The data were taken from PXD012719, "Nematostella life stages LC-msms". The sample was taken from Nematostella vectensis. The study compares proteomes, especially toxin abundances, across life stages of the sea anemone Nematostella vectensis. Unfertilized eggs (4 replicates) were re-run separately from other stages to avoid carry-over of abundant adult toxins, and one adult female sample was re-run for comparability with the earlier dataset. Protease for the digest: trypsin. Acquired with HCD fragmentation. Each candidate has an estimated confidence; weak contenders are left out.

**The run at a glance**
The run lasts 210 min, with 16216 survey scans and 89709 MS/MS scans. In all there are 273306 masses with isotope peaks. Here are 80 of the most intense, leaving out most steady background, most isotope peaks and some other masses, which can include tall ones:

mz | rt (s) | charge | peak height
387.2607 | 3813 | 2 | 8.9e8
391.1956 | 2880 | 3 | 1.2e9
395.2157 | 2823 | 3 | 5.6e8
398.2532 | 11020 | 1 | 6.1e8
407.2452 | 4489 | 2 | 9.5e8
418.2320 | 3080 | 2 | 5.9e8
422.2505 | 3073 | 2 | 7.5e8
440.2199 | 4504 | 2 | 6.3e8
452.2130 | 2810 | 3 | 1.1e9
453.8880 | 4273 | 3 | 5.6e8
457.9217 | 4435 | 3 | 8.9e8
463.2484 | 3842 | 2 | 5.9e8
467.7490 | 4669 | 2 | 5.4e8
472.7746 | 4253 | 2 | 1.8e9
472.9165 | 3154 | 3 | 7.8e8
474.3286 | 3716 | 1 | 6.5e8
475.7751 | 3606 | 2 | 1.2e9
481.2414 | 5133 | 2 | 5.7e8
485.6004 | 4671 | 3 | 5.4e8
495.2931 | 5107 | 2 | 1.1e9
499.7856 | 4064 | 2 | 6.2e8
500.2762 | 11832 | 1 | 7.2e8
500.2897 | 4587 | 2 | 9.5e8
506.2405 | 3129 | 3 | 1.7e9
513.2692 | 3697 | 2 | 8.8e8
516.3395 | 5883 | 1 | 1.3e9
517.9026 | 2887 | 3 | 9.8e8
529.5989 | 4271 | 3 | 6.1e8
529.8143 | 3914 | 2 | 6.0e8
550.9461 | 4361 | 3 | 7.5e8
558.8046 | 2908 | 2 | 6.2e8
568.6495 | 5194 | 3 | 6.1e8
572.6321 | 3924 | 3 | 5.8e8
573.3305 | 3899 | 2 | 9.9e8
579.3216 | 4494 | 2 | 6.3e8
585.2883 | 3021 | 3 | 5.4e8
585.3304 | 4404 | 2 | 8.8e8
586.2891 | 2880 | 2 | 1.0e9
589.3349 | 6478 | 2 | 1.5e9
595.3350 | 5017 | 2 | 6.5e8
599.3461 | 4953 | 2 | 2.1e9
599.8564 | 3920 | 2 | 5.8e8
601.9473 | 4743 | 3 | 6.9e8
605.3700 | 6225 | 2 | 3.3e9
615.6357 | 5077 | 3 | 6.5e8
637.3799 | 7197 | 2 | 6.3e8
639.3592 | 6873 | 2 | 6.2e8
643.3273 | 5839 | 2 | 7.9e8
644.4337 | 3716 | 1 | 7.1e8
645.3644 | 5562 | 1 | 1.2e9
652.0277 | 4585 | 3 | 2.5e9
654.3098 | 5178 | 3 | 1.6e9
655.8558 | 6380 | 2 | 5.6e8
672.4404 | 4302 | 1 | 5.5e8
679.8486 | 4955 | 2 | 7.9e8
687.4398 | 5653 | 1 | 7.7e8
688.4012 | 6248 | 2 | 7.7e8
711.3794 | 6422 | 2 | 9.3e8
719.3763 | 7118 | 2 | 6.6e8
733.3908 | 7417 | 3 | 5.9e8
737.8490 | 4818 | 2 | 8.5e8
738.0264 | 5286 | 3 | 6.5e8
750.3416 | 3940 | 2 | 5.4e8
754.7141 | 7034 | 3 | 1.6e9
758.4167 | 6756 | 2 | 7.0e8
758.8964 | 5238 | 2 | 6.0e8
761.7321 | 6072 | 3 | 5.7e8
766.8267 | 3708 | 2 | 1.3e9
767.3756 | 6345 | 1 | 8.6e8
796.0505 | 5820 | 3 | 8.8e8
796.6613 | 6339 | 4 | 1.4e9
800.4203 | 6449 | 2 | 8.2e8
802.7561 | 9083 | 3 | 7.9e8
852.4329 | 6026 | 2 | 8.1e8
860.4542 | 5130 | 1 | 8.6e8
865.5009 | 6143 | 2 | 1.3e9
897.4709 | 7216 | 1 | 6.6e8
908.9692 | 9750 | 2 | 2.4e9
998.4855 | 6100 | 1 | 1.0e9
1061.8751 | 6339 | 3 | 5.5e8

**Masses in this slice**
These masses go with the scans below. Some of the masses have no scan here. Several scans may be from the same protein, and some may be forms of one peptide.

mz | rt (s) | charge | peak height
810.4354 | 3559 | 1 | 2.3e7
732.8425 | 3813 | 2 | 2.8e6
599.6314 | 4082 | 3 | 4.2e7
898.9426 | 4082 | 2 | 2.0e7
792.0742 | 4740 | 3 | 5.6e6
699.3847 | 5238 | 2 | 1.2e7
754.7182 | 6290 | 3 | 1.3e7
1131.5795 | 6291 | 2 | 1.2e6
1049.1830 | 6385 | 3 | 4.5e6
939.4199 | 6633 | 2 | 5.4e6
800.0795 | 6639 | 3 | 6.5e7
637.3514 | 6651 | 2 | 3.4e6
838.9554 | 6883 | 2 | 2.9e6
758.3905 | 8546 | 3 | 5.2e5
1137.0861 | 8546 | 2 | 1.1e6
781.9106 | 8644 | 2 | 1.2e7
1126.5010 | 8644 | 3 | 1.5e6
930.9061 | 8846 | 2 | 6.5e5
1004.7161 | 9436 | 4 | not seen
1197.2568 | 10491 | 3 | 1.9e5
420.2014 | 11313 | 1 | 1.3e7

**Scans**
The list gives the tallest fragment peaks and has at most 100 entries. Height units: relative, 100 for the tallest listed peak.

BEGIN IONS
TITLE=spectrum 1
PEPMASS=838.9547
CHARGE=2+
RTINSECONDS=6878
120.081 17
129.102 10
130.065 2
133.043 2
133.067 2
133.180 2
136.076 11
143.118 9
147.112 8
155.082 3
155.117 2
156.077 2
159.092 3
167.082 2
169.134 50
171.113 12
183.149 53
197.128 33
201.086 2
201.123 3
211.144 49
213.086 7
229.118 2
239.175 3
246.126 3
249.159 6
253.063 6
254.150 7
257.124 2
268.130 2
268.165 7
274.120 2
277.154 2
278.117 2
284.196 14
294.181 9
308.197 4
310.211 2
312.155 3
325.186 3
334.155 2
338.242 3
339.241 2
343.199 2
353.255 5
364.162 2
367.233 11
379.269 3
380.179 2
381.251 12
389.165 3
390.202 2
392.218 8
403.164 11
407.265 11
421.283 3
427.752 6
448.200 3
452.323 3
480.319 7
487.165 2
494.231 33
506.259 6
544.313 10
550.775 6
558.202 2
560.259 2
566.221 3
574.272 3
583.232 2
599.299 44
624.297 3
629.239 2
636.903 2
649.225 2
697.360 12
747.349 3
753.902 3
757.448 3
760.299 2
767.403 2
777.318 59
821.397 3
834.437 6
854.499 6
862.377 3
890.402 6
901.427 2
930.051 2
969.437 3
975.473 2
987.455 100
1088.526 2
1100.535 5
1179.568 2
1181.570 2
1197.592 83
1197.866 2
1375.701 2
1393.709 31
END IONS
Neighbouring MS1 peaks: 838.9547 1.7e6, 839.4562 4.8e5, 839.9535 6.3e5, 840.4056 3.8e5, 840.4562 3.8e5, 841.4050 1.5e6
Likeliest peptide: GLIPVPLPLPNSDGC[+57.0215]K
Estimated confidence: very high
From: MD-2-related lipid-recognition domain-containing protein (NEMVEDRAFT_v1g214377, A7SM29)
Assigned peaks:
- y1-H2O, 129.102
- immonium C(cam), 133.043
- a2, 143.118
- y1, 147.112
- internal PV-CO, 169.134
- b2, 171.113
- internal IP-CO, 183.149
- internal PV, 197.128
- internal IP, 211.144
- b3, 284.196
- internal PVP, 294.181
- internal PLP, 308.197
- internal IPV, 310.211
- internal LPN, 325.186
- a4, 353.255
- y3, 364.162
- b4, 381.251
- internal IPVP, 407.265
- internal PLPL, 421.283
- a5, 452.323
- b5, 480.319
- y9^2, 494.231
- y10^2, 550.775
- y5, 566.221
- y11^2, 599.299
- internal PLPNSD, 624.297
- y13^2, 697.360
- y14^2, 753.902
- y7-NH3, 760.299
- y7, 777.318
- y8, 890.402
- y9-H2O, 969.437
- y9, 987.455
- y10, 1100.535
- y11, 1197.592
- y13-H2O, 1375.701
- y13, 1393.709

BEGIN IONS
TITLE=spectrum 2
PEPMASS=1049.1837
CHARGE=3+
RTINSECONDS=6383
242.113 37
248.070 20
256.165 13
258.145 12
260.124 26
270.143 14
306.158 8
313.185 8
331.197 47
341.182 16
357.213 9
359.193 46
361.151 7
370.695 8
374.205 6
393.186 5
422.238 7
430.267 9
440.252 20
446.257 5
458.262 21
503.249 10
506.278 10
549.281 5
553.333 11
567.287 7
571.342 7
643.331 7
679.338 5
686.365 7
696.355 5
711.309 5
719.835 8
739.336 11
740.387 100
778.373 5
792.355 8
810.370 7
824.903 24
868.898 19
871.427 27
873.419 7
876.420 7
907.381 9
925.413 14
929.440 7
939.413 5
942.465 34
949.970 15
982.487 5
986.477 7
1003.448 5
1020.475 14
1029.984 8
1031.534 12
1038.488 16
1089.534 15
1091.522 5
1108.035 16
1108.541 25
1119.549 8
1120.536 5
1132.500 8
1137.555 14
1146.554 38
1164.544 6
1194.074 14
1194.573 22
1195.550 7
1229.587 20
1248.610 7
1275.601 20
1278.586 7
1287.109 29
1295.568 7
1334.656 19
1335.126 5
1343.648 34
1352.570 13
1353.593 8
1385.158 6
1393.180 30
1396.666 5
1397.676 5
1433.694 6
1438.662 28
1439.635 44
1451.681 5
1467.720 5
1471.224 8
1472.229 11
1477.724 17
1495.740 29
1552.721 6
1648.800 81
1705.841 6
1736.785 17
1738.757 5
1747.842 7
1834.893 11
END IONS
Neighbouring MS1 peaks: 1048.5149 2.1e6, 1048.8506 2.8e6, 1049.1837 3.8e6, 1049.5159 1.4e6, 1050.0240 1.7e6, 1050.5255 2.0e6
Likeliest peptide: TTGVVLDAGDGVSHSVPIYEGFAMPHSIMR via the M+2 peak
Estimated confidence: very high
From: Beta-centractin (NEMVEDRAFT_v1g159077, A7RID7)
Assigned peaks:
- b3-H2O, 242.113
- internal GVV, 256.165
- internal TGV, 258.145
- b3, 260.124
- y2, 306.158
- a4, 331.197
- b4-H2O, 341.182
- internal TGVV, 357.213
- b4, 359.193
- y6^2, 370.695
- internal PIY, 374.205
- a5, 430.267
- b5-H2O, 440.252
- b5, 458.262
- internal PIYE, 503.249
- y4, 506.278
- b6-H2O, 553.333
- b6, 571.342
- y5, 643.331
- b7, 686.365
- y12^2, 719.835
- y6, 740.387
- y14^2, 824.903
- y7, 871.427
- y8, 942.465
- b11, 986.477
- y18^2, 1029.984
- y9, 1089.534
- y20^2, 1108.035
- y20^2 isotope, 1108.541
- y10, 1146.554
- y22^2, 1194.074
- y22^2 isotope, 1194.573
- y23^2, 1229.587
- y11, 1275.601
- y24-NH3^2, 1278.586
- y24^2, 1287.109
- y25-H2O^2, 1334.656
- y25-NH3^2, 1335.126
- y25^2, 1343.648
- y26^2, 1393.180
- b15, 1396.666
- b15 isotope, 1397.676
- y27-H2O^2, 1433.694
- y12, 1438.662
- y28^2, 1471.224
- b16-H2O, 1477.724
- b16, 1495.740
- y14, 1648.800
- y15, 1747.842
- y16, 1834.893

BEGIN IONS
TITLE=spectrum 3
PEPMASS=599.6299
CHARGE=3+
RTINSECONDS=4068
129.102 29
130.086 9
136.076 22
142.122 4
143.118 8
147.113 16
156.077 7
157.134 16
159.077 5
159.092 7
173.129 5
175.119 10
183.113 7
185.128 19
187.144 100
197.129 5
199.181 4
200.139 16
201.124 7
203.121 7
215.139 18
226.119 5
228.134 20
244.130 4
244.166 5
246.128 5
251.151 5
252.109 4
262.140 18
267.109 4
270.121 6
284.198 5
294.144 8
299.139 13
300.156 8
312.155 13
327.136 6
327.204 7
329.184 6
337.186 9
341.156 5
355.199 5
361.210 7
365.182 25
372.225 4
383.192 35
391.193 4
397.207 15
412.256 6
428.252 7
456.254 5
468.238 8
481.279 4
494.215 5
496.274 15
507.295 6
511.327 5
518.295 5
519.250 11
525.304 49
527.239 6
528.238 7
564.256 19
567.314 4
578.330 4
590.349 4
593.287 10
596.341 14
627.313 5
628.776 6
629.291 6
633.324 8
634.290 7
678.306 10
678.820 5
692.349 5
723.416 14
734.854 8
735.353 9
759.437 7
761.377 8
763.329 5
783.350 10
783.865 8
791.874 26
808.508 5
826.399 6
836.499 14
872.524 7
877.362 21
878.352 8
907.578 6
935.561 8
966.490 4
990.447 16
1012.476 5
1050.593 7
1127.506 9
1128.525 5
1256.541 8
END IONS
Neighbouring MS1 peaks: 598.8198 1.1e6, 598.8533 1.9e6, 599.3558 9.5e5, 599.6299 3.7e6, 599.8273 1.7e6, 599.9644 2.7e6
Likeliest peptide: TLNLVEHLNEDQSER
Estimated confidence: very high
From: Dynamin N-terminal domain-containing protein (NEMVEDRAFT_v1g171246, A7SJH7)
Assigned peaks:
- y1, 175.119
- a2, 187.144
- b2-H2O, 197.129
- b2, 215.139
- b3-NH3, 312.155
- internal NLV, 327.204
- b3, 329.184
- y3, 391.193
- y4, 519.250
- y9^2, 564.256
- y10^2, 628.776
- y11^2, 678.306
- y12^2, 734.854
- y12^2 isotope, 735.353
- y6, 763.329
- y13^2, 791.874
- y7, 877.362
- y8, 990.447
- y9, 1127.506
- y10, 1256.541

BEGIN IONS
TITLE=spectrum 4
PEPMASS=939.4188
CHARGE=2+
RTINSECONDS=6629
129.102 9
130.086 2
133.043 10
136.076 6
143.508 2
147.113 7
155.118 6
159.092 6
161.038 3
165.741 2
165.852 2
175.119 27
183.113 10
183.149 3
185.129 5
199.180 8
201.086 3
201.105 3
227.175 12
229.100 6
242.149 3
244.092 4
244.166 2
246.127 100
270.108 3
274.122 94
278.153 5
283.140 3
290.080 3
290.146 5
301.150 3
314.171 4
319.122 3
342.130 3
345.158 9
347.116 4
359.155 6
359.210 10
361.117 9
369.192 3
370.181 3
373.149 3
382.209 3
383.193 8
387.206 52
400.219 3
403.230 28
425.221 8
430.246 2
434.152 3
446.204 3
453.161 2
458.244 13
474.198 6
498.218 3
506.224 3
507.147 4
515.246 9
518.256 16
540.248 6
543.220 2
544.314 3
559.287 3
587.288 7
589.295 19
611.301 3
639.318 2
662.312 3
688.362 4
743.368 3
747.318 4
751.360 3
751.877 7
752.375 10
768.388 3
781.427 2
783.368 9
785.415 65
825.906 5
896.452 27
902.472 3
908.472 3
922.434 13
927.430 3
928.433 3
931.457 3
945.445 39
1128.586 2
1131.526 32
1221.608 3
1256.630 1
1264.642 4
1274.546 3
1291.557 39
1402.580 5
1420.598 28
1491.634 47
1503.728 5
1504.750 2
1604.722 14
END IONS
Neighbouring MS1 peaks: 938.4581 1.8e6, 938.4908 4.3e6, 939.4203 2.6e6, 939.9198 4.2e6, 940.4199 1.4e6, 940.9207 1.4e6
Likeliest peptide: C[+57.0215]LIAEC[+57.0215]WC[+57.0215]PVADLDR
Estimated confidence: very high
From: V-type proton ATPase subunit a (NEMVEDRAFT_v1g234753, A7S1B9)
Assigned peaks:
- a1, 133.043
- immonium W, 159.092
- y1, 175.119
- internal IA, 185.129
- internal LI-CO, 199.180
- internal AE, 201.086
- internal LI, 227.175
- a2, 246.127
- b2, 274.122
- internal EC[+57.0215], 290.080
- y2, 290.146
- internal IAE, 314.171
- internal C[+57.0215]W-CO, 319.122
- internal C[+57.0215]W, 347.116
- a3, 359.210
- internal AEC[+57.0215], 361.117
- b3-H2O, 369.192
- internal PVAD, 383.193
- b3, 387.206
- y3, 403.230
- a4, 430.246
- b4, 458.244
- internal C[+57.0215]WC[+57.0215], 507.147
- y4, 518.256
- a5, 559.287
- b5, 587.288
- y5, 589.295
- internal PVADLD, 611.301
- y6, 688.362
- b6, 747.318
- y7-NH3, 768.388
- y7, 785.415
- y8-H2O, 927.430
- y8-H2O isotope, 928.433
- y8, 945.445
- y9, 1131.526
- y10, 1291.557
- y11-H2O, 1402.580
- y11, 1420.598
- y12, 1491.634
- y13, 1604.722

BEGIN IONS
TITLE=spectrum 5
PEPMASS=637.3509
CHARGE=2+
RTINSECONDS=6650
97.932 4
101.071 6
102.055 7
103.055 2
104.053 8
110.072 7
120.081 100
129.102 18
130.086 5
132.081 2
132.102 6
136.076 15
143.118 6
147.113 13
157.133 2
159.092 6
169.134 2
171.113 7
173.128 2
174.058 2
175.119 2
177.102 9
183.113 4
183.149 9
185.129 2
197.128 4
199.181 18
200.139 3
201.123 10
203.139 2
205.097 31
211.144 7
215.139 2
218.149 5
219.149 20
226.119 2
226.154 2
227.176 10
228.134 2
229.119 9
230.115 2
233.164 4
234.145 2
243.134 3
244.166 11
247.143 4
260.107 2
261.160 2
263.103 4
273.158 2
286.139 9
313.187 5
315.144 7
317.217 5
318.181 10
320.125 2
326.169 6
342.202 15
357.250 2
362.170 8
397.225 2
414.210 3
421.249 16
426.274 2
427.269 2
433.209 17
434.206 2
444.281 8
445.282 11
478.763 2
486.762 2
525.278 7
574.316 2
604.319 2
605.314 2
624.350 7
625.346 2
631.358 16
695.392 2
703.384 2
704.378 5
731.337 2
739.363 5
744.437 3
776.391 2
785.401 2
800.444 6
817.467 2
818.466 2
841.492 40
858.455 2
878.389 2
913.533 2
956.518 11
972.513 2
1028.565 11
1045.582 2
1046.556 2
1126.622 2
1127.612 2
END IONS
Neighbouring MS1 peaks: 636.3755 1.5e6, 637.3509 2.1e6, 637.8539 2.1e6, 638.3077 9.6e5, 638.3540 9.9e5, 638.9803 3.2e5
Likeliest peptide: FGLDPIWQVAK
Estimated confidence: very high
From: V-type proton ATPase subunit a (NEMVEDRAFT_v1g234753, A7S1B9)
Assigned peaks:
- immonium Q, 101.071
- immonium F, 120.081
- y1-H2O, 129.102
- y1-NH3, 130.086
- internal GL-CO, 143.118
- y1, 147.113
- immonium W, 159.092
- internal GL, 171.113
- a2, 177.102
- internal PI-CO, 183.149
- y2-H2O, 200.139
- y2-NH3, 201.123
- b2, 205.097
- internal PI, 211.144
- y2, 218.149
- internal QV, 228.134
- internal LD, 229.119
- internal GLD, 286.139
- internal WQ, 315.144
- y3, 317.217
- b3, 318.181
- internal LDP, 326.169
- internal PIW, 397.225
- internal WQV, 414.210
- y7^2, 421.249
- y4-H2O, 427.269
- b4, 433.209
- y4, 445.282
- y8^2, 478.763
- internal PIWQ, 525.278
- internal PIWQV, 624.350
- y5, 631.358
- y6, 744.437
- y7, 841.492
- y8, 956.518
- y10, 1126.622

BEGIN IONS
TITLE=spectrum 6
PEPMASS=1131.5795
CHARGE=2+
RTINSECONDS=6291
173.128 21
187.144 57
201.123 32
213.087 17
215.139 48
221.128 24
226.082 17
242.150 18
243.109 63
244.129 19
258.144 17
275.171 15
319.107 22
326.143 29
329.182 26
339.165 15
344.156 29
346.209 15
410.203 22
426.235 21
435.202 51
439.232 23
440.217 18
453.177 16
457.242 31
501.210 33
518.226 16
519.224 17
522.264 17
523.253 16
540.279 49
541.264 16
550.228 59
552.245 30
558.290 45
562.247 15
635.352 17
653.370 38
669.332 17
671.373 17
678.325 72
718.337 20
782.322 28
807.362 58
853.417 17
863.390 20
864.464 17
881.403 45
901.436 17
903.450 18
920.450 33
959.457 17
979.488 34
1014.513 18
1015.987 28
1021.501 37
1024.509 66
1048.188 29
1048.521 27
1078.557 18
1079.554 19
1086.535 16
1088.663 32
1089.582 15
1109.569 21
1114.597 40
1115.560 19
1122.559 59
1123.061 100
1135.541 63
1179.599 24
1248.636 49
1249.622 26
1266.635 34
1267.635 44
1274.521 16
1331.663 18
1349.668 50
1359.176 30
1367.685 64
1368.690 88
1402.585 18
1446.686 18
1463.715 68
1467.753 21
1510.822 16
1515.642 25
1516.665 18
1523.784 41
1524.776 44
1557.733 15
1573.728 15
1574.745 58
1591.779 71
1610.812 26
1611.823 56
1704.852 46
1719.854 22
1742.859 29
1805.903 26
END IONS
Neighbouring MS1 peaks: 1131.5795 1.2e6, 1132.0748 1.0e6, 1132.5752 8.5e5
Likeliest peptide: TINQTIQNTLNTLEKDC[+57.0215]QK
Estimated confidence: very high
From: Dynamin N-terminal domain-containing protein (NEMVEDRAFT_v1g171246, A7SJH7)
Assigned peaks:
- a2, 187.144
- b2, 215.139
- internal IQ, 242.150
- internal NQ, 243.109
- internal KD, 244.129
- y2-NH3, 258.144
- y2, 275.171
- internal NQT-H2O, 326.143
- b3, 329.182
- internal NQT, 344.156
- y3, 435.202
- b4-H2O, 439.232
- b4-NH3, 440.217
- b4, 457.242
- b5-H2O, 540.279
- b5-NH3, 541.264
- y4, 550.228
- b5, 558.290
- b6-H2O, 653.370
- b6, 671.373
- y5, 678.325
- y6, 807.362
- y15^2, 903.450
- y7, 920.450
- b9, 1014.513
- y17-NH3^2, 1015.987
- y8, 1021.501
- y17^2, 1024.509
- p-H2O^2, 1122.559
- p-NH3^2, 1123.061
- y9, 1135.541
- y10, 1248.636
- y11-H2O, 1331.663
- y11, 1349.668
- y12-NH3, 1446.686
- y12, 1463.715
- y13-NH3, 1574.745
- y13, 1591.779
- y14, 1704.852
- y15, 1805.903

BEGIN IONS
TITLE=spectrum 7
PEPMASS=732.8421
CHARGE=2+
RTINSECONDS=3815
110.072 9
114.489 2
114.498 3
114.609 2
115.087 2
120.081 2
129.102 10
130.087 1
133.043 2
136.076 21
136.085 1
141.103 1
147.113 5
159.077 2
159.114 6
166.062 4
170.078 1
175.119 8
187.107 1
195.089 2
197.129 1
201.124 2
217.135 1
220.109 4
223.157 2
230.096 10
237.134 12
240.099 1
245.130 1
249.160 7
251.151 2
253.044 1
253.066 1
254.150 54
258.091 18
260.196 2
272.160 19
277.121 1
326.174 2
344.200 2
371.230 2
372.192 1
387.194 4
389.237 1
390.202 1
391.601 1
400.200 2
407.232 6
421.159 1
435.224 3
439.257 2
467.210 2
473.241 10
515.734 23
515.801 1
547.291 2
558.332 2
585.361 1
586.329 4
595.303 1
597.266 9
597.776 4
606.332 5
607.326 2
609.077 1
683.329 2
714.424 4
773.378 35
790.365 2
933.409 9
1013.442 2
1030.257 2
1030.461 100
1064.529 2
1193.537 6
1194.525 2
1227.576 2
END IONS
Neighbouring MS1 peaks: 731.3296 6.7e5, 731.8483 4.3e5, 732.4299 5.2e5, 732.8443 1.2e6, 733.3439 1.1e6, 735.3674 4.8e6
Likeliest peptide: ASLYPC[+57.0215]PETAAER
Estimated confidence: very high
From: V-type proton ATPase subunit a (NEMVEDRAFT_v1g234753, A7S1B9)
Assigned peaks:
- immonium C(cam), 133.043
- immonium Y, 136.076
- b2, 159.077
- y1, 175.119
- internal SL, 201.124
- internal PC[+57.0215]-CO, 230.096
- b3-H2O, 254.150
- internal PC[+57.0215], 258.091
- b3, 272.160
- y7^2, 387.194
- a4, 407.232
- b4, 435.224
- y8^2, 467.210
- y9^2, 515.734
- y5, 547.291
- y10^2, 597.266
- y7, 773.378
- y8, 933.409
- y9-NH3, 1013.442
- y9, 1030.461
- y10, 1193.537

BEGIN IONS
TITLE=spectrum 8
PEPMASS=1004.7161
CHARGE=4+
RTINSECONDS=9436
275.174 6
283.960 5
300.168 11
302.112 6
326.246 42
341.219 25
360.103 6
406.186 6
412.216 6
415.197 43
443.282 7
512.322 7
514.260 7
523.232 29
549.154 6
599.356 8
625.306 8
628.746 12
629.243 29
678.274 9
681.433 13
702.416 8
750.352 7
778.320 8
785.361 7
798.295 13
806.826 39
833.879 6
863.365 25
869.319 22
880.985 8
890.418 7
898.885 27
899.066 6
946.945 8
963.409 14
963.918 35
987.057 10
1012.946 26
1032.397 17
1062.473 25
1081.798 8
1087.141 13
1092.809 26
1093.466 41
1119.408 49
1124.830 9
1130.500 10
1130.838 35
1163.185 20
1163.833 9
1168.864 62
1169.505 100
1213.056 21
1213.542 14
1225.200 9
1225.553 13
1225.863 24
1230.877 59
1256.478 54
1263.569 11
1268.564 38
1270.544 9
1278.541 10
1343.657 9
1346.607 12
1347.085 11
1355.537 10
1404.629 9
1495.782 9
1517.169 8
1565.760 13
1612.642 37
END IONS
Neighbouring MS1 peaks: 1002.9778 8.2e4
Likeliest peptide: LVLWDINEDLNHETAEVVEALGAEVHSYAC[+57.0215]DC[+57.0215]TSR
Estimated confidence: very high
From: Short-chain dehydrogenase/reductase 3 (NEMVEDRAFT_v1g109498, A7S945)
Assigned peaks:
- internal LW, 300.168
- internal WD, 302.112
- b3, 326.246
- internal LWD, 415.197
- b4, 512.322
- y4, 523.232
- y10^2, 628.746
- y11^2, 678.274
- y13^2, 778.320
- y6, 798.295
- y14^2, 806.826
- y15^2, 863.365
- y7, 869.319
- y16^2, 898.885
- b16^2, 946.945
- y17^2, 963.409
- y18^2, 1012.946
- y8, 1032.397
- y19^2, 1062.473
- y29^3, 1092.809
- y9, 1119.408
- y30^3, 1130.500
- y30^3 isotope, 1130.838
- y31^3, 1168.864
- y22^2, 1213.056
- y32^3, 1230.877
- y10, 1256.478
- y33^3, 1268.564
- y11, 1355.537
- y27^2, 1517.169
- b28-NH3^2, 1565.760
- y14, 1612.642

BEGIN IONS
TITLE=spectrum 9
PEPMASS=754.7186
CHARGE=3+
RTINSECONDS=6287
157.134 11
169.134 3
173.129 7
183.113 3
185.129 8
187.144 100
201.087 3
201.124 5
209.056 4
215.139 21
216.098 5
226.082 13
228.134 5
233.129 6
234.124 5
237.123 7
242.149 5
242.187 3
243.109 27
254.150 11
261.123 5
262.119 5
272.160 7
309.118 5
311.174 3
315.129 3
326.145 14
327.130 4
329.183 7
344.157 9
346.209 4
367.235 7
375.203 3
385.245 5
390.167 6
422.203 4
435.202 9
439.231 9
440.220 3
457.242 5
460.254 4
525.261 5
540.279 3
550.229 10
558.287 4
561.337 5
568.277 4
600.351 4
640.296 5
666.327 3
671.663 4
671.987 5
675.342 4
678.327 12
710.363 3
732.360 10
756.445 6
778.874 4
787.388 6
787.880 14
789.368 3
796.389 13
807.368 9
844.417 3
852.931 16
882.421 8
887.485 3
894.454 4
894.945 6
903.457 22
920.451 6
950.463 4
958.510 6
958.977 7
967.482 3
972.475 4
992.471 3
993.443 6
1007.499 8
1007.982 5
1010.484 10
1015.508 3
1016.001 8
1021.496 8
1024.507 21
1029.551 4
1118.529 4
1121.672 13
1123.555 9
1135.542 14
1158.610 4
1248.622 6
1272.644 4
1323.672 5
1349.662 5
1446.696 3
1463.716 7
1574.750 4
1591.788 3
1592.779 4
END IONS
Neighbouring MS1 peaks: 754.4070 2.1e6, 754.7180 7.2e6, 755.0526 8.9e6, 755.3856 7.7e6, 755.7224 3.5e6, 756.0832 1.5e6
Same neutral mass as scan 6, in a different charge state and at about the same time. The peaks in common include that scan's y8, y9, y10, y11, y12, y13, y15^2 and y17^2.
Likeliest peptide: TINQTIQNTLNTLEKDC[+57.0215]QK
Estimated confidence: very high
From: Dynamin N-terminal domain-containing protein (NEMVEDRAFT_v1g171246, A7SJH7)
Assigned peaks:
- a2, 187.144
- b2, 215.139
- internal NT, 216.098
- internal IN, 228.134
- internal IQ, 242.149
- internal NQ, 243.109
- b3-H2O, 311.174
- internal NQT-H2O, 326.145
- b3, 329.183
- internal NQT, 344.157
- y3, 435.202
- b4-H2O, 439.231
- b4-NH3, 440.220
- b4, 457.242
- b5-H2O, 540.279
- y4, 550.229
- b5, 558.287
- y9^2, 568.277
- y11-H2O^2, 666.327
- y11^2, 675.342
- y5, 678.327
- y12^2, 732.360
- y13-H2O^2, 787.388
- y13-NH3^2, 787.880
- y13^2, 796.389
- y6, 807.368
- y14-NH3^2, 844.417
- y14^2, 852.931
- y15-H2O^2, 894.454
- y15-NH3^2, 894.945
- y15^2, 903.457
- y7, 920.451
- y16-NH3^2, 958.977
- y16^2, 967.482
- y17-H2O^2, 1015.508
- y17-NH3^2, 1016.001
- y8, 1021.496
- y17^2, 1024.507
- y9, 1135.542
- y10, 1248.622
- y11, 1349.662
- y12-NH3, 1446.696
- y12, 1463.716
- y13-NH3, 1574.750
- y13, 1591.788
- y13 isotope, 1592.779

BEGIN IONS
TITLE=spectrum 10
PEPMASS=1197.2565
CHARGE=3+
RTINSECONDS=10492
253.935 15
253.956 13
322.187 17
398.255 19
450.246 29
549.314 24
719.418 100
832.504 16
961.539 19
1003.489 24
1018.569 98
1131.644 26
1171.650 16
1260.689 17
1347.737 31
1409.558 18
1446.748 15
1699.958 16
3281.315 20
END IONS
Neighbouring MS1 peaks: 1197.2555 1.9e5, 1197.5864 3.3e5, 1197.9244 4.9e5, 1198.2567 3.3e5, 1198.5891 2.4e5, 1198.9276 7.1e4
Likeliest peptide: SEEMTLAQIFLQSEAAYAC[+57.0215]VSELGELGLVQFR
Estimated confidence: high
From: V-type proton ATPase subunit a (NEMVEDRAFT_v1g234753, A7S1B9)
Assigned peaks:
- y2, 322.187
- y3, 450.246
- y4, 549.314
- y6, 719.418
- y7, 832.504
- y8, 961.539
- b9, 1003.489
- y9, 1018.569
- y10, 1131.644
- y11, 1260.689
- y12, 1347.737

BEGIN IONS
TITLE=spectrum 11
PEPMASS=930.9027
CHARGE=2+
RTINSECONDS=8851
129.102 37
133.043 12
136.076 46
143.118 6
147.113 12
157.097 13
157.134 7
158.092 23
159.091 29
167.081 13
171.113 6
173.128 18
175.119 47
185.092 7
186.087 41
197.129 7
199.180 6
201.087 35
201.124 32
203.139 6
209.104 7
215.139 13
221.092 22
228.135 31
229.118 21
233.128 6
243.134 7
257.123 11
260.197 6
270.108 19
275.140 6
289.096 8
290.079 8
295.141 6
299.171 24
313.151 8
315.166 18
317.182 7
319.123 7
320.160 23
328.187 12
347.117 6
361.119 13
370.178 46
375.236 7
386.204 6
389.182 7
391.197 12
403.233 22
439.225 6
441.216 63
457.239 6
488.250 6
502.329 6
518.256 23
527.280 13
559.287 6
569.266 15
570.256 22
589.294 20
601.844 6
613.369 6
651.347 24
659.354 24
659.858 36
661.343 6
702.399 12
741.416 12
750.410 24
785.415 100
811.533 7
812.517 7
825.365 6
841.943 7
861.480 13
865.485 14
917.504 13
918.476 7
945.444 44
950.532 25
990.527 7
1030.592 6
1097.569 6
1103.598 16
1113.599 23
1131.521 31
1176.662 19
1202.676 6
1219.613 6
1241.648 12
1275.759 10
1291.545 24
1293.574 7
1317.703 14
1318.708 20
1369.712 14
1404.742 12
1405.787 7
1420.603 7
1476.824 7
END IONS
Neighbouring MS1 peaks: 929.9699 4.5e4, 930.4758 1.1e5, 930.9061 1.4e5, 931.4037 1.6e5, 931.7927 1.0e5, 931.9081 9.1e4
Compared with scan 4, this peptide measures about 17.03 Da lighter. Shared peaks include scan 4's y3, y4, y5, y7, y8, y9, y10 and y11. Moved by the same mass: scan 4's b3 to 370.178, b4 to 441.216, b5 to 570.256.
Likeliest peptide: C[+39.9949]LIAEC[+57.0215]WC[+57.0215]PVADLDR
Estimated confidence: moderate
From: V-type proton ATPase subunit a (NEMVEDRAFT_v1g234753, A7S1B9), if the peptide is right
Assigned peaks:
- immonium C(cam), 133.043
- y1-NH3, 158.092
- immonium W, 159.091
- y1, 175.119
- internal AEC[+57.0215], 361.119
- b3, 370.178
- y3-NH3, 386.204
- y3, 403.233
- b4, 441.216
- y4, 518.256
- b5, 570.256
- y5, 589.294
- y7, 785.415
- y8, 945.444
- y9, 1131.521
- y10, 1291.545
- y11, 1420.603

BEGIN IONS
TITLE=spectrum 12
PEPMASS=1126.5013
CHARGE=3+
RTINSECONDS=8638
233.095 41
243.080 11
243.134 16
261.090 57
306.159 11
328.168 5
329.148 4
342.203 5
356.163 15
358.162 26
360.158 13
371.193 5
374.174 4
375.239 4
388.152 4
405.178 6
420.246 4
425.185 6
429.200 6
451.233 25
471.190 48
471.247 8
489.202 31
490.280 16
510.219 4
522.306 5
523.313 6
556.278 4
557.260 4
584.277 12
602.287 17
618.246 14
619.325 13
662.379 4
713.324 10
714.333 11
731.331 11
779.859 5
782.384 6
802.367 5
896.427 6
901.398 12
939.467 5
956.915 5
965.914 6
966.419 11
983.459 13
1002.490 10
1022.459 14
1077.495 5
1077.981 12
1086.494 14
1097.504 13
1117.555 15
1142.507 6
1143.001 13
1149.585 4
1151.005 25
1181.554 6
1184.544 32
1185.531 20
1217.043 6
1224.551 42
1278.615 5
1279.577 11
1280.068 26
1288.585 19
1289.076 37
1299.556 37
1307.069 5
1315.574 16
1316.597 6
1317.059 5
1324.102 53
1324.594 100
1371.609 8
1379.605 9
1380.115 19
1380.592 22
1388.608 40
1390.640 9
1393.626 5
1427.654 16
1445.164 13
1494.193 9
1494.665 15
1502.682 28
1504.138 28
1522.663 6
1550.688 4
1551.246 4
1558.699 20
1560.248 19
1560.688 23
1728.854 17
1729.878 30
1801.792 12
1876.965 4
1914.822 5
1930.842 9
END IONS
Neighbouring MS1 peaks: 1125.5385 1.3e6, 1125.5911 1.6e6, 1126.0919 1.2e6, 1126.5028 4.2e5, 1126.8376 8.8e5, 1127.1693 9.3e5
Likeliest peptide: EMIDLEAQFEQLENEMKDSNSNYEALMR
Estimated confidence: very high
From: V-type proton ATPase subunit a (NEMVEDRAFT_v1g234753, A7S1B9)
Assigned peaks:
- a2, 233.095
- b2-H2O, 243.080
- internal LE, 243.134
- b2, 261.090
- y2, 306.159
- internal EAQ, 329.148
- internal IDL, 342.203
- b3-H2O, 356.163
- internal DLE, 358.162
- internal MID, 360.158
- internal EQL, 371.193
- b3, 374.174
- internal QFE, 405.178
- internal DLEA, 429.200
- b4-H2O, 471.190
- internal IDLE, 471.247
- b4, 489.202
- y4, 490.280
- b5-H2O, 584.277
- b5, 602.287
- y5, 619.325
- b6-H2O, 713.324
- y12^2, 714.333
- b6, 731.331
- y13^2, 779.859
- y6, 782.384
- b7, 802.367
- y7, 896.427
- y15^2, 901.398
- y16-H2O^2, 956.915
- y16^2, 965.914
- y8-NH3, 966.419
- y8, 983.459
- y17^2, 1022.459
- b9, 1077.495
- y18-NH3^2, 1077.981
- y18^2, 1086.494
- y9, 1097.504
- y19-NH3^2, 1142.507
- y19-NH3^2 isotope, 1143.001
- y19^2, 1151.005
- y10, 1184.544
- y20^2, 1224.551
- y21-H2O^2, 1279.577
- y21-NH3^2, 1280.068
- y21^2, 1288.585
- y21^2 isotope, 1289.076
- y11, 1299.556
- y22-NH3^2, 1315.574
- b11-H2O, 1316.597
- y22^2, 1324.102
- y22^2 isotope, 1324.594
- y23-H2O^2, 1379.605
- b23^2, 1380.115
- y23^2, 1388.608
- y12, 1427.654
- y24^2, 1445.164
- y25^2, 1502.682
- y26-NH3^2, 1550.688
- y13, 1558.699
- y15, 1801.792
- y16, 1930.842

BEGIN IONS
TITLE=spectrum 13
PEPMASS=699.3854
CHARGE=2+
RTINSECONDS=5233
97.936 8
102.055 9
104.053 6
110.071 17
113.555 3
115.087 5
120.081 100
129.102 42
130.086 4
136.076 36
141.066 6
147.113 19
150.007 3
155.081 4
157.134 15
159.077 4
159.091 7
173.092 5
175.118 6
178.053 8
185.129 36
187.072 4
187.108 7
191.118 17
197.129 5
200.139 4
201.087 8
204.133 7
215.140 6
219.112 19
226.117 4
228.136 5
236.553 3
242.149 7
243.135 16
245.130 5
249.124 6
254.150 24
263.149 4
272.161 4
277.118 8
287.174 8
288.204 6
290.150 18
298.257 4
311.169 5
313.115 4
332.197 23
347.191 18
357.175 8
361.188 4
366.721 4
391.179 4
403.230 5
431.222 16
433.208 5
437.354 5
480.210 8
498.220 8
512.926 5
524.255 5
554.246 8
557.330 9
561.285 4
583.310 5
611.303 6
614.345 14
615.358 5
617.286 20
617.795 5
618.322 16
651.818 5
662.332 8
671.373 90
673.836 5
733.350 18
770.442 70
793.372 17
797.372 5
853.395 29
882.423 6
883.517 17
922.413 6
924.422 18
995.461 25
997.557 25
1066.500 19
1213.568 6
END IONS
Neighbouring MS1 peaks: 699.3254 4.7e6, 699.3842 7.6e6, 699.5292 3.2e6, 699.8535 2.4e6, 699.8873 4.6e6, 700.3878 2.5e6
Likeliest peptide: GTLENLVGGPIAEK
Estimated confidence: very high
From: Dynamin N-terminal domain-containing protein (NEMVEDRAFT_v1g171246, A7SJH7)
Assigned peaks:
- immonium E, 102.055
- y1-H2O, 129.102
- y1-NH3, 130.086
- b2-H2O, 141.066
- y1, 147.113
- b2, 159.077
- b3-H2O, 254.150
- b3, 272.161
- internal VGGP, 311.169
- y3, 347.191
- internal LEN, 357.175
- b5-NH3, 498.220
- y5, 557.330
- b6-NH3, 611.303
- y6, 614.345
- y7, 671.373
- y8, 770.442
- y9, 883.517
- y10, 997.557

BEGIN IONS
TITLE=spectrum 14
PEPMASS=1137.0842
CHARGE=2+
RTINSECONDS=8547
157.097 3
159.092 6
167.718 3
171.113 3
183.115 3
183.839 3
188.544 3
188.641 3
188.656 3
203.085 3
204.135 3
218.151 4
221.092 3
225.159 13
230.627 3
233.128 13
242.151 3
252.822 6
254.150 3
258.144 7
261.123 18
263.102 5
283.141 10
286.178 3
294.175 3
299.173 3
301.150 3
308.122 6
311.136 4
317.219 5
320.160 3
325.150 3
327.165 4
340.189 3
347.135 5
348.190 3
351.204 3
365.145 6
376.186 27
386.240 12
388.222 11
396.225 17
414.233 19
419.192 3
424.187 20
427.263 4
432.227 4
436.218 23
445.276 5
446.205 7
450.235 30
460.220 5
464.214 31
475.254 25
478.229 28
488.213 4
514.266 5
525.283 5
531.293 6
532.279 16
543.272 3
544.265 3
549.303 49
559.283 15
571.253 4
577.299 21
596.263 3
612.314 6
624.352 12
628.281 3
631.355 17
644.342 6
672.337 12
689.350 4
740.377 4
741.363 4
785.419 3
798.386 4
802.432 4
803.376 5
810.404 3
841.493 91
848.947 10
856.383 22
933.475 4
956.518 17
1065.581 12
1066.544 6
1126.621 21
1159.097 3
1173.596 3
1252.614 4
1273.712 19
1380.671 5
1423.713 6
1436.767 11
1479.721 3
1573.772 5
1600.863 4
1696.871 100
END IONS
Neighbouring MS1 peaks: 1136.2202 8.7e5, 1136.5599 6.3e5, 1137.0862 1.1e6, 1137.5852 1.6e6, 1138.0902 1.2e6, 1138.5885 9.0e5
Against scan 5, the neutral mass is about 999.47 Da heavier. Recurring here: scan 5's y2, y3, y4, y5, y7, y8 and y10.
Likeliest peptide: VGYSGIPYYFGLDPIWQVAK
Estimated confidence: very high
From: V-type proton ATPase subunit a (NEMVEDRAFT_v1g234753, A7S1B9)
Assigned peaks:
- b2, 157.097
- immonium W, 159.092
- y2, 218.151
- internal SGI, 258.144
- internal QVA, 299.173
- internal GYS, 308.122
- y3, 317.219
- b3, 320.160
- internal GYSG, 365.145
- internal PYY, 424.187
- y4-H2O, 427.263
- a5, 436.218
- y4, 445.276
- b5-H2O, 446.205
- b5, 464.214
- internal PIWQ, 525.283
- a6, 549.303
- b6-H2O, 559.283
- internal PYYF, 571.253
- b6, 577.299
- internal PIWQV, 624.352
- internal PYYFG, 628.281
- y5, 631.355
- internal PYYFGL, 741.363
- y7, 841.493
- y14^2, 848.947
- y8, 956.518
- y10, 1126.621
- y12, 1436.767
- y14, 1696.871

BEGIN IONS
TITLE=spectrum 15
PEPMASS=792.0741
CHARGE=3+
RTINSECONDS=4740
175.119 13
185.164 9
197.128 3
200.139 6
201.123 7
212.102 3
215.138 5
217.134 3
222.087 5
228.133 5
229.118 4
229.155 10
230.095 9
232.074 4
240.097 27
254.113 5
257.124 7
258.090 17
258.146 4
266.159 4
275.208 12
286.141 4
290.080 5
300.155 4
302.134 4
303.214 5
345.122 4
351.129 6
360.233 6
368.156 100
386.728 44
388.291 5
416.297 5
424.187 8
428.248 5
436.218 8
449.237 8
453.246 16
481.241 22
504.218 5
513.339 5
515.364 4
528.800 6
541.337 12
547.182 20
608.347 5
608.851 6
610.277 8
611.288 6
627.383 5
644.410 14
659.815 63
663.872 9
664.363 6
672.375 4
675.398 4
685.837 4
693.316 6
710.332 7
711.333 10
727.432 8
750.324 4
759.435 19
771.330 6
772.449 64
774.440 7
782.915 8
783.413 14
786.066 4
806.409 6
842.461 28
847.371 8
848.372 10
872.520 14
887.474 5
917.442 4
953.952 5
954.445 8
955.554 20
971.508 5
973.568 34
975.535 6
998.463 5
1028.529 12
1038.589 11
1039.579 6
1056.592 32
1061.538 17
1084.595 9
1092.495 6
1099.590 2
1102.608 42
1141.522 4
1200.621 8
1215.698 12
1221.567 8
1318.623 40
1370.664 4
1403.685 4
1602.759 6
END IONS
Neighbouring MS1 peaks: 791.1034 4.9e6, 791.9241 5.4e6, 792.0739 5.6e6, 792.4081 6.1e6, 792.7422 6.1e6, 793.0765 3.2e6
Likeliest peptide: KGELISVDLTPC[+57.0215]SSDPC[+57.0215]VIKR
Estimated confidence: very high
From: MD-2-related lipid-recognition domain-containing protein (NEMVEDRAFT_v1g214377, A7SM29)
Assigned peaks:
- y1, 175.119
- y3-NH3^2, 200.139
- internal GEL, 300.155
- internal SVD, 302.134
- y2, 303.214
- internal PC[+57.0215]S, 345.122
- y6^2, 386.728
- y3, 416.297
- b4, 428.248
- a5, 513.339
- y4, 515.364
- b10^2, 528.800
- b5, 541.337
- internal PC[+57.0215]SSD, 547.182
- y10^2, 611.288
- y11^2, 659.815
- y5, 675.398
- y12^2, 710.332
- b7, 727.432
- y6, 772.449
- p-H2O^3, 786.066
- b8, 842.461
- y7, 887.474
- y16^2, 917.442
- b9, 955.554
- b10-H2O, 1038.589
- b10, 1056.592
- y9, 1061.538
- y10, 1221.567
- y11, 1318.623
- b15, 1602.759

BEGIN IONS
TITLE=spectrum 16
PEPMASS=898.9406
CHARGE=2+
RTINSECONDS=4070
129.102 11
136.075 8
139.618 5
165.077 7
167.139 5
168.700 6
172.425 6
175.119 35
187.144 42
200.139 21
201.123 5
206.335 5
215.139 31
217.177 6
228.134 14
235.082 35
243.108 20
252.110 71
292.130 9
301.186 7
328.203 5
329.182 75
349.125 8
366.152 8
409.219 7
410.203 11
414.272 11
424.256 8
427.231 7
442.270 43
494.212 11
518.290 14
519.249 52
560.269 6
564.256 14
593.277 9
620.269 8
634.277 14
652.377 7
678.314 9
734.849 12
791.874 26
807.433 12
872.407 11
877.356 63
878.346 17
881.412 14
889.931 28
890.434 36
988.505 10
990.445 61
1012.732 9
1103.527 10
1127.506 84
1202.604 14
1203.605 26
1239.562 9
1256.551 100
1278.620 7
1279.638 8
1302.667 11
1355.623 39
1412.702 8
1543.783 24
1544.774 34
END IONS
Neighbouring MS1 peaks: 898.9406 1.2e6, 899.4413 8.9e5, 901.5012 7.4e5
The same neutral mass as scan 3, in a different charge state and at about the same time. Recurring here: that scan's y7, y8, y9, y9^2, y10, y11^2, y12^2 and y13^2.
Likeliest peptide: TLNLVEHLNEDQSER
Estimated confidence: very high
From: Dynamin N-terminal domain-containing protein (NEMVEDRAFT_v1g171246, A7SJH7)
Assigned peaks:
- y1, 175.119
- a2, 187.144
- internal LN-CO, 200.139
- b2, 215.139
- internal LN, 228.134
- a3, 301.186
- b3, 329.182
- a4, 414.272
- b4-H2O, 424.256
- b4, 442.270
- y4, 519.249
- y9^2, 564.256
- y10-NH3^2, 620.269
- y5, 634.277
- b6-H2O, 652.377
- y11^2, 678.314
- y12^2, 734.849
- y13^2, 791.874
- b7, 807.433
- y7, 877.356
- p-H2O^2, 889.931
- p-NH3^2, 890.434
- y8, 990.445
- y9, 1127.506
- y10, 1256.551
- b11, 1278.620
- y11, 1355.623

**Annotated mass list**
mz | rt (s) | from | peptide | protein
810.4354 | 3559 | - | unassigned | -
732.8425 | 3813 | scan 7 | ASLYPC[+57.0215]PETAAER | V-type proton ATPase subunit a (A7S1B9)
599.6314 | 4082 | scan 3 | TLNLVEHLNEDQSER | Dynamin N-terminal domain-containing protein (A7SJH7)
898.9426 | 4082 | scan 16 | TLNLVEHLNEDQSER | Dynamin N-terminal domain-containing protein (A7SJH7)
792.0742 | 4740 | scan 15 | KGELISVDLTPC[+57.0215]SSDPC[+57.0215]VIKR | MD-2-related lipid-recognition domain-containing protein (A7SM29)
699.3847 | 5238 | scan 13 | GTLENLVGGPIAEK | Dynamin N-terminal domain-containing protein (A7SJH7)
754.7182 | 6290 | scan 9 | TINQTIQNTLNTLEKDC[+57.0215]QK | Dynamin N-terminal domain-containing protein (A7SJH7)
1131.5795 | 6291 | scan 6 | TINQTIQNTLNTLEKDC[+57.0215]QK | Dynamin N-terminal domain-containing protein (A7SJH7)
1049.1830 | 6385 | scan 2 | TTGVVLDAGDGVSHSVPIYEGFAMPHSIMR via the M+2 peak | Beta-centractin (A7RID7)
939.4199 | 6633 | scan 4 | C[+57.0215]LIAEC[+57.0215]WC[+57.0215]PVADLDR | V-type proton ATPase subunit a (A7S1B9)
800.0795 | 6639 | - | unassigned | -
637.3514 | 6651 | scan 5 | FGLDPIWQVAK | V-type proton ATPase subunit a (A7S1B9)
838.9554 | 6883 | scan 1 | GLIPVPLPLPNSDGC[+57.0215]K | MD-2-related lipid-recognition domain-containing protein (A7SM29)
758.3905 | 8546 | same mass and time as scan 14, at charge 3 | VGYSGIPYYFGLDPIWQVAK | V-type proton ATPase subunit a (A7S1B9)
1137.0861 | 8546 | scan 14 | VGYSGIPYYFGLDPIWQVAK | V-type proton ATPase subunit a (A7S1B9)
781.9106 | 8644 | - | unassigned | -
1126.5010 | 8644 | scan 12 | EMIDLEAQFEQLENEMKDSNSNYEALMR | V-type proton ATPase subunit a (A7S1B9)
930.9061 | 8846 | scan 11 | C[+39.9949]LIAEC[+57.0215]WC[+57.0215]PVADLDR (uncertain) | V-type proton ATPase subunit a (A7S1B9), if the peptide is right
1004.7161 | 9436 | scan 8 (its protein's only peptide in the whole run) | LVLWDINEDLNHETAEVVEALGAEVHSYAC[+57.0215]DC[+57.0215]TSR | Short-chain dehydrogenase/reductase 3 (A7S945) (rests on one peptide)
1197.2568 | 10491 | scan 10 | SEEMTLAQIFLQSEAAYAC[+57.0215]VSELGELGLVQFR | V-type proton ATPase subunit a (A7S1B9)
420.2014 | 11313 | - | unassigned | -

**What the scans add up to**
- Scans 1 and 15: 2 peptides of MD-2-related lipid-recognition domain-containing protein (NEMVEDRAFT_v1g214377, A7SM29). These scans cover residues 31-51 and 79-94 of its 149 residues.
- Scans 3, 6, 9, 13 and 16: 3 peptides of Dynamin N-terminal domain-containing protein (NEMVEDRAFT_v1g171246, A7SJH7). These scans cover residues 193-207, 277-295 and 347-360 of its 448 residues.
- Scans 4, 5, 7, 10, 12 and 14: 6 peptides of V-type proton ATPase subunit a (NEMVEDRAFT_v1g234753, A7S1B9). These scans cover residues 7-38, 93-120, 251-263, 327-341 and 517-536 of its 843 residues. Scan 11 may belong here too.